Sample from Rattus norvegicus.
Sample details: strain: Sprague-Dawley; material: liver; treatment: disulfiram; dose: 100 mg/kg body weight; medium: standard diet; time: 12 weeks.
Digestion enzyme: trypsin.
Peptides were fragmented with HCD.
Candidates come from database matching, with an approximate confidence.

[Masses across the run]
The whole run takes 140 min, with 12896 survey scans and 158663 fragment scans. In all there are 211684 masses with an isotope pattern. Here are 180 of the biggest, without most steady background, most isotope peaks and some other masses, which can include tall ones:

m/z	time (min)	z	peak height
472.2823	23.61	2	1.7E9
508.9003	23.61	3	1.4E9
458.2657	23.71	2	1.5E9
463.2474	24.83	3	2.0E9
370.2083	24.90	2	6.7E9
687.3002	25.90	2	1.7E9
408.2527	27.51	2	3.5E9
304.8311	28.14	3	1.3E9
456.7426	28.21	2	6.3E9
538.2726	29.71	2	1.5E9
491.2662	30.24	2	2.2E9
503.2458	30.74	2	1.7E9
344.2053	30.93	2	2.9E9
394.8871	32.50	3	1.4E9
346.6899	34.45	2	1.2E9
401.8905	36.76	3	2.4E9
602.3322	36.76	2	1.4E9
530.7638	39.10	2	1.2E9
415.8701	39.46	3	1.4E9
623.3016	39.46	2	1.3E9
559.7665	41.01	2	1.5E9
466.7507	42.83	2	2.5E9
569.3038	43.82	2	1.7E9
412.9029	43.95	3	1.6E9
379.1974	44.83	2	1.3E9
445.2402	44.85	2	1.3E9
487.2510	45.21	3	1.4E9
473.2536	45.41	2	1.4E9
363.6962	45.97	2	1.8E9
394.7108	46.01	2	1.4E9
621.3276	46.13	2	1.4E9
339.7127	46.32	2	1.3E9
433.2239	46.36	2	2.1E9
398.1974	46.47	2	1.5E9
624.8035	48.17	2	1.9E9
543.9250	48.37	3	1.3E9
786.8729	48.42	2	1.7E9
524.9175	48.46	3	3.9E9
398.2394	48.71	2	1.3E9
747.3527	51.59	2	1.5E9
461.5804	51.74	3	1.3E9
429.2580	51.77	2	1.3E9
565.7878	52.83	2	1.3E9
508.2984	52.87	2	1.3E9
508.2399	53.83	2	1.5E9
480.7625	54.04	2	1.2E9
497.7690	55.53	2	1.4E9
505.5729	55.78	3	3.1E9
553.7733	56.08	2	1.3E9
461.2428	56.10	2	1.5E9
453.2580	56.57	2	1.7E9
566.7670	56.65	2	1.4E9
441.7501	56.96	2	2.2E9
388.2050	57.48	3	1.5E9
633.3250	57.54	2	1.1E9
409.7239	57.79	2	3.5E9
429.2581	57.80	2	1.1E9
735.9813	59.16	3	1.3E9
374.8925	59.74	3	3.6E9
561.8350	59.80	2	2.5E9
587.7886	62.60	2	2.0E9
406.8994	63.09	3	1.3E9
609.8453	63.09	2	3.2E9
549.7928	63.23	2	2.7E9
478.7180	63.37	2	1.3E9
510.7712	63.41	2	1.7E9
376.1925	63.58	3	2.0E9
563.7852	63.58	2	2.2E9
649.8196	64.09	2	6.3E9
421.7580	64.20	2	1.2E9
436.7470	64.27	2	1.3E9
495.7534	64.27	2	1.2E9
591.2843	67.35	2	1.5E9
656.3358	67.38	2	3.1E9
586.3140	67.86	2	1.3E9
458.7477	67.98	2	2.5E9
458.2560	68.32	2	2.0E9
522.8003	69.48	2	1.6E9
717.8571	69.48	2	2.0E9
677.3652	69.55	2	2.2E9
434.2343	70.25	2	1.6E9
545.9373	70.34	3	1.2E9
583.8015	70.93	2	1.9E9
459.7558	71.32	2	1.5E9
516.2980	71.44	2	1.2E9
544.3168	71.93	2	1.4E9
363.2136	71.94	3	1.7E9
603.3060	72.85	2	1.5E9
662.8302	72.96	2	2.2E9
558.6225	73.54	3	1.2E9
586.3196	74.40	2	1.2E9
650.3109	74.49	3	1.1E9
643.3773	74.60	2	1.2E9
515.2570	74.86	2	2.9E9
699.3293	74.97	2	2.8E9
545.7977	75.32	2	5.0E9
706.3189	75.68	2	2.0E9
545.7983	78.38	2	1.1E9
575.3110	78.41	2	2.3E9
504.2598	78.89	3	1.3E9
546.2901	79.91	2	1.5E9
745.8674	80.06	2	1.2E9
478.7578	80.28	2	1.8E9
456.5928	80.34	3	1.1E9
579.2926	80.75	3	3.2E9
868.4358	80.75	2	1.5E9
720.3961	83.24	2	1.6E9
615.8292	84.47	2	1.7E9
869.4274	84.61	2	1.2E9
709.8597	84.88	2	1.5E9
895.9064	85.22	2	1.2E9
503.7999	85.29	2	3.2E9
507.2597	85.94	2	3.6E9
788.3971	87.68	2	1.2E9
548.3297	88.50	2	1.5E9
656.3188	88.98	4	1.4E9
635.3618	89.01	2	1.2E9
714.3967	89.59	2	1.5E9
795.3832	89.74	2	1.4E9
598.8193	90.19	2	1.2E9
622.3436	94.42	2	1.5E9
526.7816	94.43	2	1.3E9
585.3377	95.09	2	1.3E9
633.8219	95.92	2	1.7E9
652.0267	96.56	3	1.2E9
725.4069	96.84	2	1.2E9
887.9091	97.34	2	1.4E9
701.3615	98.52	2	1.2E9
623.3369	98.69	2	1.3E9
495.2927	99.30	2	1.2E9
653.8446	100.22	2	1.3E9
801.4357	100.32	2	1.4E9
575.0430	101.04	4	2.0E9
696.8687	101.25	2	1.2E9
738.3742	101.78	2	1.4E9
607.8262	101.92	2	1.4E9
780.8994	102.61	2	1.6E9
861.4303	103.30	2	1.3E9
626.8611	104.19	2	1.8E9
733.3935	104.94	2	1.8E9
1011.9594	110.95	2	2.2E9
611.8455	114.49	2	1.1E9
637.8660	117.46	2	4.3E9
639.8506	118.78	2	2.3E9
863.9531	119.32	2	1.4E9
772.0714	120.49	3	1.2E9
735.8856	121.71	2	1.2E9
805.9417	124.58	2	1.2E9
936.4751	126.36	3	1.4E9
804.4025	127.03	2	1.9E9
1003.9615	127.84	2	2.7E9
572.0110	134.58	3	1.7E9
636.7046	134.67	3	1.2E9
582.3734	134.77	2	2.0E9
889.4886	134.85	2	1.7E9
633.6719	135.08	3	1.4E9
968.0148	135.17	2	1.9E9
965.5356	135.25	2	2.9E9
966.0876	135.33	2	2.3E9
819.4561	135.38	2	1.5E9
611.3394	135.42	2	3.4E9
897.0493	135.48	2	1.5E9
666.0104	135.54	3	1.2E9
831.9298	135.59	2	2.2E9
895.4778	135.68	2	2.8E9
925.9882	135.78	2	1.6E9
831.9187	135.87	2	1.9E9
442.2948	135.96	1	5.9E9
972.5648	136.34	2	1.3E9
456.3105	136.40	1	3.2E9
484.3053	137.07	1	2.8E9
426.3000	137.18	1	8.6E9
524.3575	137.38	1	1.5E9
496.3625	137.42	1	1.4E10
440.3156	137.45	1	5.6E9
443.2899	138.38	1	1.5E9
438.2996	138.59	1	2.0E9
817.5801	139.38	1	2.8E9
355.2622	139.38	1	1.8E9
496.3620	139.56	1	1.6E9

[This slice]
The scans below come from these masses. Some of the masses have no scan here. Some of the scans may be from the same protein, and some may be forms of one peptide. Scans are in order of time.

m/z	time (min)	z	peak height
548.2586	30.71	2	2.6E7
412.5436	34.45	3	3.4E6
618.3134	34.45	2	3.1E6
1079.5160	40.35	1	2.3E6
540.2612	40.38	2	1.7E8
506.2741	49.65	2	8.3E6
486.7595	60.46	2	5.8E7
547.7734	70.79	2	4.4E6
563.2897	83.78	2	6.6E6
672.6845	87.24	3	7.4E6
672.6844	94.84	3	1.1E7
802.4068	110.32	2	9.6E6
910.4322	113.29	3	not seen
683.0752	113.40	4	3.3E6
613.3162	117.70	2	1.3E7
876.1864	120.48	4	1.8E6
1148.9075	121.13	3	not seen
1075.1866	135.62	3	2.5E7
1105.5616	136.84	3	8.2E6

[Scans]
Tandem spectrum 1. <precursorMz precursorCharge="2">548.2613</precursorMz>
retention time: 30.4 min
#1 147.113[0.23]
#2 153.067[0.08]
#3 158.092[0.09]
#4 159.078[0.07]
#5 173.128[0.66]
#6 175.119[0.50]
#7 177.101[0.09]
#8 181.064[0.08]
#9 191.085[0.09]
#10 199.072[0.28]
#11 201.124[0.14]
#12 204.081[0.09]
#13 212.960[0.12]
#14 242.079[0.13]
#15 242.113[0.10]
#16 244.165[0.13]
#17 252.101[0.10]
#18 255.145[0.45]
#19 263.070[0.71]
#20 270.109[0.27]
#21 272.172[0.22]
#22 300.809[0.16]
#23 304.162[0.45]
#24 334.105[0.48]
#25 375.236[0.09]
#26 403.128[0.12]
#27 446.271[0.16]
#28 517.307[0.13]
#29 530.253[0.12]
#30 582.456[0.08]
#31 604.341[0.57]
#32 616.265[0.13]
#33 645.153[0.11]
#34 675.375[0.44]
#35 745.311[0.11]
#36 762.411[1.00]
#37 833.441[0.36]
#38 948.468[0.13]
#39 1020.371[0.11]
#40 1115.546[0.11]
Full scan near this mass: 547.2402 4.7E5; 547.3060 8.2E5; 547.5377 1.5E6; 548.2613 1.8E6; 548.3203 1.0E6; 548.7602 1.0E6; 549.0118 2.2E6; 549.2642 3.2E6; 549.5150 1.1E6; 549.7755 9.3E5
Annotated peaks:
mz,ion
175.119,y1
375.236,y3
446.271,y4
517.307,y5
604.341,y6
675.375,y7
762.411,y8
833.441,y9
948.468,y10
263.070,b2
334.105,b3
158.092,y1-NH3
199.072,b2-CH4SO
270.109,b3-CH4SO
403.128,b4-H2O
159.078,AS internal
173.128,TV-CO internal
201.124,TV internal
Best hit: M[Oxidation]DASASAATVR
Estimated confidence: confident
Protein: Aflatoxin B1 aldehyde reductase member 2 (Akr7a2, Q8CG45)

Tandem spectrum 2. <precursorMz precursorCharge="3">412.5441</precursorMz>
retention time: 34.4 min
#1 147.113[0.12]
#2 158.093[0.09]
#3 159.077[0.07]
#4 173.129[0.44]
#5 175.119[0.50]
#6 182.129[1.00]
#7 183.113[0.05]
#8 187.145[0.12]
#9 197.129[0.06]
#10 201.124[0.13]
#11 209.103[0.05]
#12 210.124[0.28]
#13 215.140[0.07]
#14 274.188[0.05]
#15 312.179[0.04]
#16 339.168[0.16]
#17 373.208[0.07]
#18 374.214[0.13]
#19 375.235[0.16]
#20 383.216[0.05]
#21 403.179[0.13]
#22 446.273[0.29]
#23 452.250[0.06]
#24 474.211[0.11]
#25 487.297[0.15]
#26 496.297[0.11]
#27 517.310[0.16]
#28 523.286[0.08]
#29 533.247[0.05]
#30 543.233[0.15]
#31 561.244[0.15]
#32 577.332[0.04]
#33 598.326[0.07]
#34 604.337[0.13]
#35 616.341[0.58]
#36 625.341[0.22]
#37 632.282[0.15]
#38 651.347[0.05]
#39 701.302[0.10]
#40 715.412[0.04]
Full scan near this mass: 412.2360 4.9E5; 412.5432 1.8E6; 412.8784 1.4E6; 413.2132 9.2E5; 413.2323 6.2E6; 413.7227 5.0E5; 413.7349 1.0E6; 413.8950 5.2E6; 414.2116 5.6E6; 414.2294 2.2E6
Compared with scan 1, this peptide measures about 140.10 Da heavier. Recurring here: scan 1's y1, y3, y4, y5 and y6. Moved by the same mass: that scan's b2 to 403.179 (b3 here), b3 to 474.211 (b4 here).
Annotated peaks:
mz,ion
175.119,y1
274.188,y2
375.235,y3
446.273,y4
517.310,y5
604.337,y6
403.179,b3
474.211,b4
561.244,b5
632.282,b6
158.093,y1-NH3
543.233,b5-H2O
701.302,b7-H2O
533.247,a5
Best hit: RMDASASAATVR
Estimated confidence: confident
Protein: Aflatoxin B1 aldehyde reductase member 2 (Akr7a2, Q8CG45)

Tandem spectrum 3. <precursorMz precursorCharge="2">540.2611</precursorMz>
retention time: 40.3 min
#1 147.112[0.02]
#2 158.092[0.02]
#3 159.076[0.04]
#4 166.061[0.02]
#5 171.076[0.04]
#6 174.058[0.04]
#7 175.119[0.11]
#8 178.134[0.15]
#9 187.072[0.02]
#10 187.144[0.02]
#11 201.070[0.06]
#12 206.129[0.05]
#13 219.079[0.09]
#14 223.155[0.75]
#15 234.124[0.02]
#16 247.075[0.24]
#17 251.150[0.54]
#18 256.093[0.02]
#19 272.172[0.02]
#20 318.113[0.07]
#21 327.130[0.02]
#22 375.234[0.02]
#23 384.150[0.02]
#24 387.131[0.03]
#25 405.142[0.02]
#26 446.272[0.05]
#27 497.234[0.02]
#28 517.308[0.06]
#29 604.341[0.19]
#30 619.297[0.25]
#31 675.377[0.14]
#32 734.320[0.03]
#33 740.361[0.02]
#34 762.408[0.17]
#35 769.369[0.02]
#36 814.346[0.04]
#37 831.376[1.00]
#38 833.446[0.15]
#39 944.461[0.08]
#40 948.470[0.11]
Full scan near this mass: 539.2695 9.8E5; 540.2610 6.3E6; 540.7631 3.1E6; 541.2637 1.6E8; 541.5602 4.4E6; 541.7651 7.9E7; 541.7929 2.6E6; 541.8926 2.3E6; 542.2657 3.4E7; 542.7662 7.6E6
Relative to scan 1, the neutral mass is about 16.00 Da lighter. Shared peaks include that scan's y3, y4, y5, y6, y7, y8, y9 and y10. Moved by the same mass: scan 1's b2 to 247.075, b3 to 318.113.
Annotated peaks:
mz,ion
175.119,y1
375.234,y3
446.272,y4
517.308,y5
604.341,y6
675.377,y7
762.408,y8
833.446,y9
948.470,y10
247.075,b2
318.113,b3
405.142,b4
158.092,y1-NH3
387.131,b4-H2O
219.079,a2
Best hit: MDASASAATVR
Estimated confidence: confident
Protein: Aflatoxin B1 aldehyde reductase member 2 (Akr7a2, Q8CG45)

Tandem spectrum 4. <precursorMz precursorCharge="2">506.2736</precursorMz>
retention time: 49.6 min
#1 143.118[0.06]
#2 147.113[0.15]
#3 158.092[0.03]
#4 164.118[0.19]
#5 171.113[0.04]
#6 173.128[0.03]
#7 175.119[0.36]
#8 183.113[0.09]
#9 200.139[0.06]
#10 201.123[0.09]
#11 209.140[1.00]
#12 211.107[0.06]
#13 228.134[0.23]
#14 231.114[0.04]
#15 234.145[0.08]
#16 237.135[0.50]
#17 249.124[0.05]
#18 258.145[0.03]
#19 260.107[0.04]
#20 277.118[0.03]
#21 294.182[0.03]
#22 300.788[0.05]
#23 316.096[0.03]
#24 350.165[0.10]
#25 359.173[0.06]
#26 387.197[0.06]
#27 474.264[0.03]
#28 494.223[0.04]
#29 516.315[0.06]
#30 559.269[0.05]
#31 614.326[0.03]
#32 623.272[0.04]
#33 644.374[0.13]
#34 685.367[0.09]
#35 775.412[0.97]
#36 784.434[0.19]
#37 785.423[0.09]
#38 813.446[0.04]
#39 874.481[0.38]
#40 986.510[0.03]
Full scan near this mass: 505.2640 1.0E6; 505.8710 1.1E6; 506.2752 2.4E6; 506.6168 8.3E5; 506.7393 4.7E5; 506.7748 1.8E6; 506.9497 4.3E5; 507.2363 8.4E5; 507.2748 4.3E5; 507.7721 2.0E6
Annotated peaks:
mz,ion
175.119,y1
516.315,y4
644.374,y5
775.412,y6
874.481,y7
237.135,b2
158.092,y1-NH3
350.165,b3-H2O
209.140,a2
200.139,QV-CO internal
228.134,QV internal
260.107,MQ internal
359.173,VMQ internal
Best hit: HVMQVLER
Estimated confidence: confident
Protein: Required for meiotic nuclear division 1 homolog (Rmnd1, E9PU34)

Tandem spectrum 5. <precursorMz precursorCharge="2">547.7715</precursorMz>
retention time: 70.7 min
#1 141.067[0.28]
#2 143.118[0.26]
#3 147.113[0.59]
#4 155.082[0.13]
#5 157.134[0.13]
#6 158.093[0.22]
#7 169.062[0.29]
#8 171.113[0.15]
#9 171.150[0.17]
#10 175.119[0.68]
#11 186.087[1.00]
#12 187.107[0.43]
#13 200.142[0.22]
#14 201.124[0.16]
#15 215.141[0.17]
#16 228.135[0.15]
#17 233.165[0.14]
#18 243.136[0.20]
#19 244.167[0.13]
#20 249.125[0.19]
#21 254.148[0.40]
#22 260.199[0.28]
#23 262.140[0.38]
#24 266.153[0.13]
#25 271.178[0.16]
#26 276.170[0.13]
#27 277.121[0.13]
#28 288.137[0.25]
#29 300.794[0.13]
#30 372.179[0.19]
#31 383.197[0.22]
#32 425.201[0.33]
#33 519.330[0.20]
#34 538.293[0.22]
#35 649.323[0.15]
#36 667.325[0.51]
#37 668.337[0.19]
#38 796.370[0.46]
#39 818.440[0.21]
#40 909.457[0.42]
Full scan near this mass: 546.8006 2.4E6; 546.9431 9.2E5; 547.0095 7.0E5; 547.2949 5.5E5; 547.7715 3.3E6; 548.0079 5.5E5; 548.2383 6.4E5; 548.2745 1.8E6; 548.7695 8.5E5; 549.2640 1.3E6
Annotated peaks:
mz,ion
147.113,y1
262.140,y2
425.201,y3
538.293,y4
667.325,y5
796.370,y6
909.457,y7
186.087,b2
649.323,y5-H2O
169.062,b2-NH3
158.093,a2
271.178,a3
228.135,NL internal
372.179,LEE internal
Best hit: ANLEELYDK
Estimated confidence: confident
Protein: Required for meiotic nuclear division 1 homolog (Rmnd1, E9PU34)

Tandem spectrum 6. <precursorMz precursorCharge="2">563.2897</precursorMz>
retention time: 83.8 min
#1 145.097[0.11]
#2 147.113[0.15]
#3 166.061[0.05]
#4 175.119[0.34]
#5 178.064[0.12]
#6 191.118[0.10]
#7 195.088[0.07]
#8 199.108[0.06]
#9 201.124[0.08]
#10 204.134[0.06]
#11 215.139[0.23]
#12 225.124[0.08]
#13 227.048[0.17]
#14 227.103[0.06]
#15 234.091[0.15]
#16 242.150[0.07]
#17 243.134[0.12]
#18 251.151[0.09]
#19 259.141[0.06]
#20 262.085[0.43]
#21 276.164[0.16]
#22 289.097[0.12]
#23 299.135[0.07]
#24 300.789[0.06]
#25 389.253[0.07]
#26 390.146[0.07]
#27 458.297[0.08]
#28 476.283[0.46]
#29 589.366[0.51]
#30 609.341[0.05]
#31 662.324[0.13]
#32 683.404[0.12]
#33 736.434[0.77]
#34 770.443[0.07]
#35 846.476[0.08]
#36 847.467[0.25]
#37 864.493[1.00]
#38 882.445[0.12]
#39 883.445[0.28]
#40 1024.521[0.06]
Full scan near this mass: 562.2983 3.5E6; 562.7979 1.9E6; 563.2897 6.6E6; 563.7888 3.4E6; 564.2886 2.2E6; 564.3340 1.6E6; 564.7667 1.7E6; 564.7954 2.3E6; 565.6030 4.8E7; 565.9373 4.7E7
Annotated peaks:
mz,ion
175.119,y1
276.164,y2
389.253,y3
476.283,y4
589.366,y5
736.434,y6
864.493,y7
1024.521,y8
262.085,b2
390.146,b3
259.141,y2-NH3
846.476,y7-H2O
847.467,y7-NH3
234.091,a2
201.124,LS internal
215.139,IT internal
289.097,C[Carbamidomethyl]Q internal
Best hit: TC[Carbamidomethyl]QFLSITR
Estimated confidence: confident
Protein: Required for meiotic nuclear division 1 homolog (Rmnd1, E9PU34)

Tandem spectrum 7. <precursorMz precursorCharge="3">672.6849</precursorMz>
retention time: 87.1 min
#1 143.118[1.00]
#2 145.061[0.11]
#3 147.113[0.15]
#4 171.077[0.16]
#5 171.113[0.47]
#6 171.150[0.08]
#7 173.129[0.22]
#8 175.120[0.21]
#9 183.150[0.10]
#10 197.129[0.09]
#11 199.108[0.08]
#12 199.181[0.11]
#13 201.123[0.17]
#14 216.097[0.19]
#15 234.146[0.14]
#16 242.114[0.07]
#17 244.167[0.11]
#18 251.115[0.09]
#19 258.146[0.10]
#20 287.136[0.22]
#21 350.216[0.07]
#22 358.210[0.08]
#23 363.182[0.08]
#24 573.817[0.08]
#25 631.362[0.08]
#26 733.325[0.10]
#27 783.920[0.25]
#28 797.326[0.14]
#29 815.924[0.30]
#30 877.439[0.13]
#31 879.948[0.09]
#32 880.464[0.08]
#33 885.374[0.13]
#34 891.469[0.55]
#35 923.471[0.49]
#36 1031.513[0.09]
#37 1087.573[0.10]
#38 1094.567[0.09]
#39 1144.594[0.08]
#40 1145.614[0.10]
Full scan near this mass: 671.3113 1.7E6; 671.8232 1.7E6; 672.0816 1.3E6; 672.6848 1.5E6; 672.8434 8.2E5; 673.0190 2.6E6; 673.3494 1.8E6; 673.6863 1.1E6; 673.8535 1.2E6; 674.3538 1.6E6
Annotated peaks:
mz,ion
175.120,y1
363.182,y3
797.326,y7
815.924,y15²⁺
879.948,y17²⁺
923.471,y18²⁺
171.113,b2
258.146,b3
891.469,y18-CH4SO²⁺
143.118,a2
145.061,SG internal
173.129,TV-CO internal
201.123,TV internal
216.097,SGA internal
Best hit: AVSGAPLRPGTVLGTM[Oxidation]EMGR
Estimated confidence: probable
Protein: Aflatoxin B1 aldehyde reductase member 2 (Akr7a2, Q8CG45)

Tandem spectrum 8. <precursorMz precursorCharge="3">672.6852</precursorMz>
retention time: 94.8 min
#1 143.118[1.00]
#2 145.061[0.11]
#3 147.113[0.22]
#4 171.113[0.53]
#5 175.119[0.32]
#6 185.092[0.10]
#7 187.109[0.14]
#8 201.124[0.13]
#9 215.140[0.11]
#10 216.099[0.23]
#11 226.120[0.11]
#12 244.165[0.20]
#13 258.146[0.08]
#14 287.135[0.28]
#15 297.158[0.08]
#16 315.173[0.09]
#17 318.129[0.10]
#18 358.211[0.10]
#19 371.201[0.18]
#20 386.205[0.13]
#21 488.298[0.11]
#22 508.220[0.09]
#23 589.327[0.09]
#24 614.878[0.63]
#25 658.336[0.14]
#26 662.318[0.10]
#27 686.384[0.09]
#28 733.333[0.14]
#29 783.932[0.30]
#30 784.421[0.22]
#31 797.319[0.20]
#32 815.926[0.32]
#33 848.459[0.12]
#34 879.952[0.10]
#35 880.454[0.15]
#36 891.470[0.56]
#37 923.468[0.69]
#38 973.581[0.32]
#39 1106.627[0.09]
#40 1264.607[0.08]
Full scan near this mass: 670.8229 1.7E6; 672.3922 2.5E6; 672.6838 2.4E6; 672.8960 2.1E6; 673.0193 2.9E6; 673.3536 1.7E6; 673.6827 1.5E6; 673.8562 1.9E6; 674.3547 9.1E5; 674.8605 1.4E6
Same precursor as scan 7, but 8 min later. A modification may sit on another residue here, which would move the fragments between the two sites. Recurring here: that scan's b2, b3, y1, y7, y15²⁺, y17²⁺ and y18²⁺.
Annotated peaks:
mz,ion
175.119,y1
508.220,y4
797.319,y7
1264.607,y12
815.926,y15²⁺
879.952,y17²⁺
923.468,y18²⁺
171.113,b2
258.146,b3
386.205,b5
1106.627,b12
733.333,y7-CH4SO
891.470,y18-CH4SO²⁺
297.158,b4-H2O
143.118,a2
358.211,a5
145.061,SG internal
187.109,VS internal
201.124,TV internal
216.099,SGA internal
226.120,GAP internal
880.454,y17²⁺ 13C
Best hit: AVSGAPLRPGTVLGTMEM[Oxidation]GR
Estimated confidence: likely
Other contenders: AVSGAPLRPGTVLGTM[Oxidation]EMGR, unlikely
These differ only in where the modification sits.
Protein: Aflatoxin B1 aldehyde reductase member 2 (Akr7a2, Q8CG45)

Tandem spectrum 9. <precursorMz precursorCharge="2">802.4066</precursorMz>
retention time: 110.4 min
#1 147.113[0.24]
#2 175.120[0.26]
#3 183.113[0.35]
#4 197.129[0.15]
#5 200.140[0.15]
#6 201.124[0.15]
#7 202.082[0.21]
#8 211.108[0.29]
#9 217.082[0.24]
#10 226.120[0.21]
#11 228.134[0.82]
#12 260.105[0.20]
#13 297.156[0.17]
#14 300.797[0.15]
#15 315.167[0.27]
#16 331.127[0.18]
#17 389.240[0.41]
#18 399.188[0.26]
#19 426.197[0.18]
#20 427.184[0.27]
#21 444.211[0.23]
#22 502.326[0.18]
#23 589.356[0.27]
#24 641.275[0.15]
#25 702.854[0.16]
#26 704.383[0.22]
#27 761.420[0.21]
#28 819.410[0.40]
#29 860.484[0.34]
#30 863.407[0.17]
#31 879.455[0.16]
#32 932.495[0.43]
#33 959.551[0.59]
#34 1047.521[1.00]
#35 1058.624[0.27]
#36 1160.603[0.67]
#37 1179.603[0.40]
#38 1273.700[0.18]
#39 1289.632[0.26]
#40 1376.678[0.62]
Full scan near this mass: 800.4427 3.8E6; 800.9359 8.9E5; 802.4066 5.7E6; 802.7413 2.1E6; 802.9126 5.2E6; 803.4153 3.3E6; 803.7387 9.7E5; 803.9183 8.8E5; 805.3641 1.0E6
Annotated peaks:
mz,ion
147.113,y1
389.240,y3
502.326,y4
589.356,y5
704.383,y6
819.410,y7
932.495,y8
1047.521,y9
1160.603,y10
1376.678,y12
228.134,b2
315.167,b3
444.211,b4
211.108,b2-NH3
297.156,b3-H2O
426.197,b4-H2O
427.184,b4-NH3
200.140,a2
183.113,SI-H2O internal
201.124,SI internal
202.082,NS internal
217.082,SE internal
331.127,NSE internal
Best hit: LNSELDLDDSILEK
Estimated confidence: confident
Protein: Required for meiotic nuclear division 1 homolog (Rmnd1, E9PU34)
Probable second peptide in the scan: AMGASQVVVIDLSASR (2+, m/z 802.43): y1 175.120, b3 260.105, y7 761.420, y8 860.484, y9 959.551, y10 1058.624

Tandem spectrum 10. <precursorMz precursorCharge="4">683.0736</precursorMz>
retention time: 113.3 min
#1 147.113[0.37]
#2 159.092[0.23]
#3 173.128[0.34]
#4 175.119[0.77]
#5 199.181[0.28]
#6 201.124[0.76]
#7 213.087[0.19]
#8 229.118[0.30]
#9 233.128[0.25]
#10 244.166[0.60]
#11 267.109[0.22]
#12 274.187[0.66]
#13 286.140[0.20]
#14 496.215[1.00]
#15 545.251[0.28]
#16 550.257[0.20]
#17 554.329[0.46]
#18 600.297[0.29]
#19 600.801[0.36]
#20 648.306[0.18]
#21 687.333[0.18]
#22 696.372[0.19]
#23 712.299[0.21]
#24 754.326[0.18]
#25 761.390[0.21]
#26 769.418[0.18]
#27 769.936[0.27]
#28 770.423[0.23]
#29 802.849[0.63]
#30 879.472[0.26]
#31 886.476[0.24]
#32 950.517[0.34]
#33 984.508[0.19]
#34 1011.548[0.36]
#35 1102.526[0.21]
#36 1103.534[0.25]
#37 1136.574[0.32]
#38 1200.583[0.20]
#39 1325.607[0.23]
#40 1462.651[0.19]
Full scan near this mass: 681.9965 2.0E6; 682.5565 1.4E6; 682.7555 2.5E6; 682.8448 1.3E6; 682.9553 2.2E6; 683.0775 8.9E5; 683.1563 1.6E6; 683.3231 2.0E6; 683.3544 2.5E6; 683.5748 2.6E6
Annotated peaks:
mz,ion
147.113,y1
1325.607,y10
1462.651,y11
267.109,b2
496.215,b4
159.092,imm. W
Best hit: HETQPYEVALVHWENEELNYTK
Estimated confidence: possible
Protein: Required for meiotic nuclear division 1 homolog (Rmnd1, E9PU34), if the peptide is right

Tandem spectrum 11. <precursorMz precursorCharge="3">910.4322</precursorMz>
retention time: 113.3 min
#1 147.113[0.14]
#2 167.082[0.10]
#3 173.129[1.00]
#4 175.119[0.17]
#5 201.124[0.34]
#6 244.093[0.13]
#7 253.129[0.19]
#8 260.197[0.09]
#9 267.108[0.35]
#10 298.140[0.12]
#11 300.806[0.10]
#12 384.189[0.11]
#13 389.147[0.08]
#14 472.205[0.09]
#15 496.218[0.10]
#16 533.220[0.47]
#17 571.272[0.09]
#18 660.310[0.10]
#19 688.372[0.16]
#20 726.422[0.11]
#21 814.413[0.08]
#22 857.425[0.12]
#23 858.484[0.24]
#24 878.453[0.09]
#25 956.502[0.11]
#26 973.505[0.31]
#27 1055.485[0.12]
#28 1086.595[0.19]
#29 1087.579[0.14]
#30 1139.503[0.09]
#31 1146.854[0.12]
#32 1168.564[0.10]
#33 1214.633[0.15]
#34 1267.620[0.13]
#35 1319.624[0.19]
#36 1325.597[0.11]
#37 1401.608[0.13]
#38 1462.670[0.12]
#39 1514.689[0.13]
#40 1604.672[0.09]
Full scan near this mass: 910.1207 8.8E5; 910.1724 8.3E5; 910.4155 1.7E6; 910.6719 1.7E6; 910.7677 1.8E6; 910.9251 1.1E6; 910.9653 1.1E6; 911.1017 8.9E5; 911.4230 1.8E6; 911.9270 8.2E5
Annotated peaks:
mz,ion
147.113,y1
1139.503,y9
1325.597,y10
1462.670,y11
267.108,b2
496.218,b4
1055.485,b9
1168.564,b10
1267.620,b11
Best hit: HETQPYEVALVHWENEELNYTK
Estimated confidence: probable
Protein: Required for meiotic nuclear division 1 homolog (Rmnd1, E9PU34)

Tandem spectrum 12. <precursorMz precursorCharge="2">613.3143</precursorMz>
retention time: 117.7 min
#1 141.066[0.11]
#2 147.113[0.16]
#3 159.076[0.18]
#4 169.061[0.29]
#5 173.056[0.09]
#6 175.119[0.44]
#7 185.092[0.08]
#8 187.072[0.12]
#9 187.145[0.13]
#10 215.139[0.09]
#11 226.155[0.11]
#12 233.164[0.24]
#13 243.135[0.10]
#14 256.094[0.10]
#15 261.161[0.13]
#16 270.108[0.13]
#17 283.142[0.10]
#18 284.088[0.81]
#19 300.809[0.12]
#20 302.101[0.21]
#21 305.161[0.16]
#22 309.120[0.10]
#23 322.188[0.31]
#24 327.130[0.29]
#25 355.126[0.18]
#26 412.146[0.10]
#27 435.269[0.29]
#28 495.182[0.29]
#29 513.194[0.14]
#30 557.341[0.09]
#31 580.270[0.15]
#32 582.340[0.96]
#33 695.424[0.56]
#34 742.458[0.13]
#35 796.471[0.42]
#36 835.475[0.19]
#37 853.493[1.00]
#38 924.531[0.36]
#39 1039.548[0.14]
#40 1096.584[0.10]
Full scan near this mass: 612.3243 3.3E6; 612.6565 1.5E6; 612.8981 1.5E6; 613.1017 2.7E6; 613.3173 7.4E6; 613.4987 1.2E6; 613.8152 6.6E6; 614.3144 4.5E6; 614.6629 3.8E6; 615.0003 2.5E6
Annotated peaks:
mz,ion
175.119,y1
322.188,y2
435.269,y3
582.340,y4
695.424,y5
796.471,y6
853.493,y7
924.531,y8
1039.548,y9
1096.584,y10
187.072,b2
302.101,b3
305.161,y2-NH3
835.475,y7-H2O
169.061,b2-H2O
284.088,b3-H2O
355.126,b4-H2O
412.146,b5-H2O
513.194,b6-H2O
159.076,a2
173.056,GD internal
187.145,TI-CO internal
215.139,TI internal
233.164,IF-CO internal
261.161,IF internal
Best hit: EGDAGTIFLFR
Estimated confidence: confident
Protein: Required for meiotic nuclear division 1 homolog (Rmnd1, E9PU34)

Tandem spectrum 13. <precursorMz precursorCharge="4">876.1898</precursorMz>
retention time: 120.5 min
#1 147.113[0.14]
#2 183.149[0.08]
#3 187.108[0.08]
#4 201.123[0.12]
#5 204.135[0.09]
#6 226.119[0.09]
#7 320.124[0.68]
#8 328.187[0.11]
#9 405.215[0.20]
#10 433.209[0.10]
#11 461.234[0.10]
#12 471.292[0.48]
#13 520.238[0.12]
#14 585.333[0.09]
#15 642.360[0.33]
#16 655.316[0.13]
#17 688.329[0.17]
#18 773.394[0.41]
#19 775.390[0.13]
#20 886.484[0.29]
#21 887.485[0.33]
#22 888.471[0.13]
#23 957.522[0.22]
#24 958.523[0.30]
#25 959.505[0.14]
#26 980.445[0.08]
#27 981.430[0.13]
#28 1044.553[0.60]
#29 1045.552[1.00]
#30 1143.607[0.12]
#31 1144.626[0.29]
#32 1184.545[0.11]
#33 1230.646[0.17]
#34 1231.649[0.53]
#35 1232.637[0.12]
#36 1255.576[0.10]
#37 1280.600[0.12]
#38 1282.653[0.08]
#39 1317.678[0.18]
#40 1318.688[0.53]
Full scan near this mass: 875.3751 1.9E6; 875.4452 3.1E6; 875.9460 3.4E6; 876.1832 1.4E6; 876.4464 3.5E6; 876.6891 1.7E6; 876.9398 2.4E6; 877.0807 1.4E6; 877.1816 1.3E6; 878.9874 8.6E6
Annotated peaks:
mz,ion
147.113,y1
204.135,y2
461.234,y4
655.316,y5
1184.545,y9
1255.576,y10
328.187,b3
888.471,b7
959.505,b8
773.394,b21³⁺
187.108,a2
Best hit: VDLFYLHAPDHGTPIVETLQAC[Carbamidomethyl]QQLH[Carbamidomethyl]QEGK
Estimated confidence: possible
Protein: Aflatoxin B1 aldehyde reductase member 2 (Akr7a2, Q8CG45), if the peptide is right

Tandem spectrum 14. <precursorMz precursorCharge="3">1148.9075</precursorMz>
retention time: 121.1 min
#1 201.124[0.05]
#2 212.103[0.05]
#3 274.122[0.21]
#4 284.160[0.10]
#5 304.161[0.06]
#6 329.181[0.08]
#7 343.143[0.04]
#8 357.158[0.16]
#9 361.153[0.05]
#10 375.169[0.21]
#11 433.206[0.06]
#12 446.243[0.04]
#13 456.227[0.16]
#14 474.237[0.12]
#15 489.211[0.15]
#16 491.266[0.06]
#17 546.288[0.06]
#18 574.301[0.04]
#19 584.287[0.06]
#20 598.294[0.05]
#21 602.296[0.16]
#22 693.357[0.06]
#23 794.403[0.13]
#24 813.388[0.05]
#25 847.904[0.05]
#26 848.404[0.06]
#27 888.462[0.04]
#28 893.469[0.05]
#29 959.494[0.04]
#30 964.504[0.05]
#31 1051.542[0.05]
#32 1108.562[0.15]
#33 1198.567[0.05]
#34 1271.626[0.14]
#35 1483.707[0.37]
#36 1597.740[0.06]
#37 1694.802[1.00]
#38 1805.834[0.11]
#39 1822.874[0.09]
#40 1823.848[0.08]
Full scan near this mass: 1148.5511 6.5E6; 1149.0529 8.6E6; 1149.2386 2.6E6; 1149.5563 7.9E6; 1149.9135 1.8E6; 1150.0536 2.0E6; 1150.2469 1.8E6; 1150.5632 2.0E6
Annotated peaks:
mz,ion
598.294,y5
1198.567,y10
888.462,b7
959.494,b8
693.357,y6-H2O
1483.707,b26-H2O²⁺
Best hit: VDLFYLHAPDHGTPIVETLQAC[Carbamidomethyl]QQLHQEGK
Estimated confidence: possible
Protein: Aflatoxin B1 aldehyde reductase member 2 (Akr7a2, Q8CG45), if the peptide is right
Probable second peptide in the scan: IC[Carbamidomethyl]TVQPNPDYGSAVTFLEER (2+, m/z 1148.55): b2 274.122, y2 304.161, b3 375.169, y3 433.206, b4 474.237, y4 546.288, b5 602.296, y6 794.403, b7 813.388, y7 893.469, y8 964.504, y9 1051.542, y10 1108.562, y11 1271.626, y14 1597.740, y15 1694.802

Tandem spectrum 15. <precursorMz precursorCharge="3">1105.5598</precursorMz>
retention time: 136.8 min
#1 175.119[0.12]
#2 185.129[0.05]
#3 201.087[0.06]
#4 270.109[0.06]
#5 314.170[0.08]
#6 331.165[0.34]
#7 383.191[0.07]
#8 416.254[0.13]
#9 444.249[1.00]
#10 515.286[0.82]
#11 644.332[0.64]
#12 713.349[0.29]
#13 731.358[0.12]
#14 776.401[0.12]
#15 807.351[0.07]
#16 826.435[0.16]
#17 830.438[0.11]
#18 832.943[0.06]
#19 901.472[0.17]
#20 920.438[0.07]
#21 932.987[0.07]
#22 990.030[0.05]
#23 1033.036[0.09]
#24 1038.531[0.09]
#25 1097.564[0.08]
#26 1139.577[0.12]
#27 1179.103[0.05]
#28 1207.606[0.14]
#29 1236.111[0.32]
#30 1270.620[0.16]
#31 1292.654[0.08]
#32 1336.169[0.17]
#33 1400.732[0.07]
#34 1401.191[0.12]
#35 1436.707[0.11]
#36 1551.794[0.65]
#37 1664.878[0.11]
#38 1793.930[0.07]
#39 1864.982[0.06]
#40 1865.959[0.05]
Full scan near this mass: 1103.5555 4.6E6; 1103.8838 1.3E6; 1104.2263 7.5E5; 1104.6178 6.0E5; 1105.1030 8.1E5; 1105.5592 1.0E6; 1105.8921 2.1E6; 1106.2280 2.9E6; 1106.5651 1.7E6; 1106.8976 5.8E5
Annotated peaks:
mz,ion
1551.794,b13
776.401,b13²⁺
1664.878,b14
832.943,b14²⁺
1793.930,b15
Best hit: [Acetyl]-MLGAWKTPFQHLVIEMSAM[Oxidation]QEAPEAIISK
Estimated confidence: possible
Other contenders: [Acetyl]-MLGAWKTPFQHLVIEM[Oxidation]SAMQEAPEAIISK, unlikely
These differ only in where the modification sits.
Protein: Prolactin (rCG_44003, A6J7P7), if the peptide is right

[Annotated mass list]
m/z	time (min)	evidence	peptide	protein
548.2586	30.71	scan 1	M[Oxidation]DASASAATVR	Akr7a2
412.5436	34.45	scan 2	RMDASASAATVR	Akr7a2
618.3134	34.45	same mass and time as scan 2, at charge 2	RMDASASAATVR	Akr7a2
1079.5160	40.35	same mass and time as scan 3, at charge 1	MDASASAATVR	Akr7a2
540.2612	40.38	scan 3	MDASASAATVR	Akr7a2
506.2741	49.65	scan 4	HVMQVLER	Rmnd1
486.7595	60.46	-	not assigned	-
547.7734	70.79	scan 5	ANLEELYDK	Rmnd1
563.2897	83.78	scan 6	TC[Carbamidomethyl]QFLSITR	Rmnd1
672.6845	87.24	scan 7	AVSGAPLRPGTVLGTM[Oxidation]EMGR	Akr7a2
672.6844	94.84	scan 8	AVSGAPLRPGTVLGTMEM[Oxidation]GR (site uncertain)	Akr7a2
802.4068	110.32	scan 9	LNSELDLDDSILEK	Rmnd1
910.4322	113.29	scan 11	HETQPYEVALVHWENEELNYTK	Rmnd1
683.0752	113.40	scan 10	HETQPYEVALVHWENEELNYTK (uncertain)	Rmnd1, if the peptide is right
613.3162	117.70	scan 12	EGDAGTIFLFR	Rmnd1
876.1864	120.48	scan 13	VDLFYLHAPDHGTPIVETLQAC[Carbamidomethyl]QQLH[Carbamidomethyl]QEGK (only a guess)	Akr7a2, if the peptide is right
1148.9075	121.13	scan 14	VDLFYLHAPDHGTPIVETLQAC[Carbamidomethyl]QQLHQEGK (uncertain)	Akr7a2, if the peptide is right
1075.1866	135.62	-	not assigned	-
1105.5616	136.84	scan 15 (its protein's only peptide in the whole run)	[Acetyl]-MLGAWKTPFQHLVIEMSAM[Oxidation]QEAPEAIISK (only a guess)	Prolactin (A6J7P7), if the peptide is right (rests on one peptide)

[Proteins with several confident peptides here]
- Scans 1, 2, 3, 7 and 8: 3 peptides of Aflatoxin B1 aldehyde reductase member 2 (Akr7a2, Q8CG45). These scans cover residues 38-69 of its 367 residues. Scans 13 and 14 may belong here too.
- Scans 4, 5, 6, 9, 11 and 12: 6 peptides of Required for meiotic nuclear division 1 homolog (Rmnd1, E9PU34). These scans cover residues 221-231, 247-276, 290-303 and 381-398 of its 450 residues. Scan 10 may belong here too.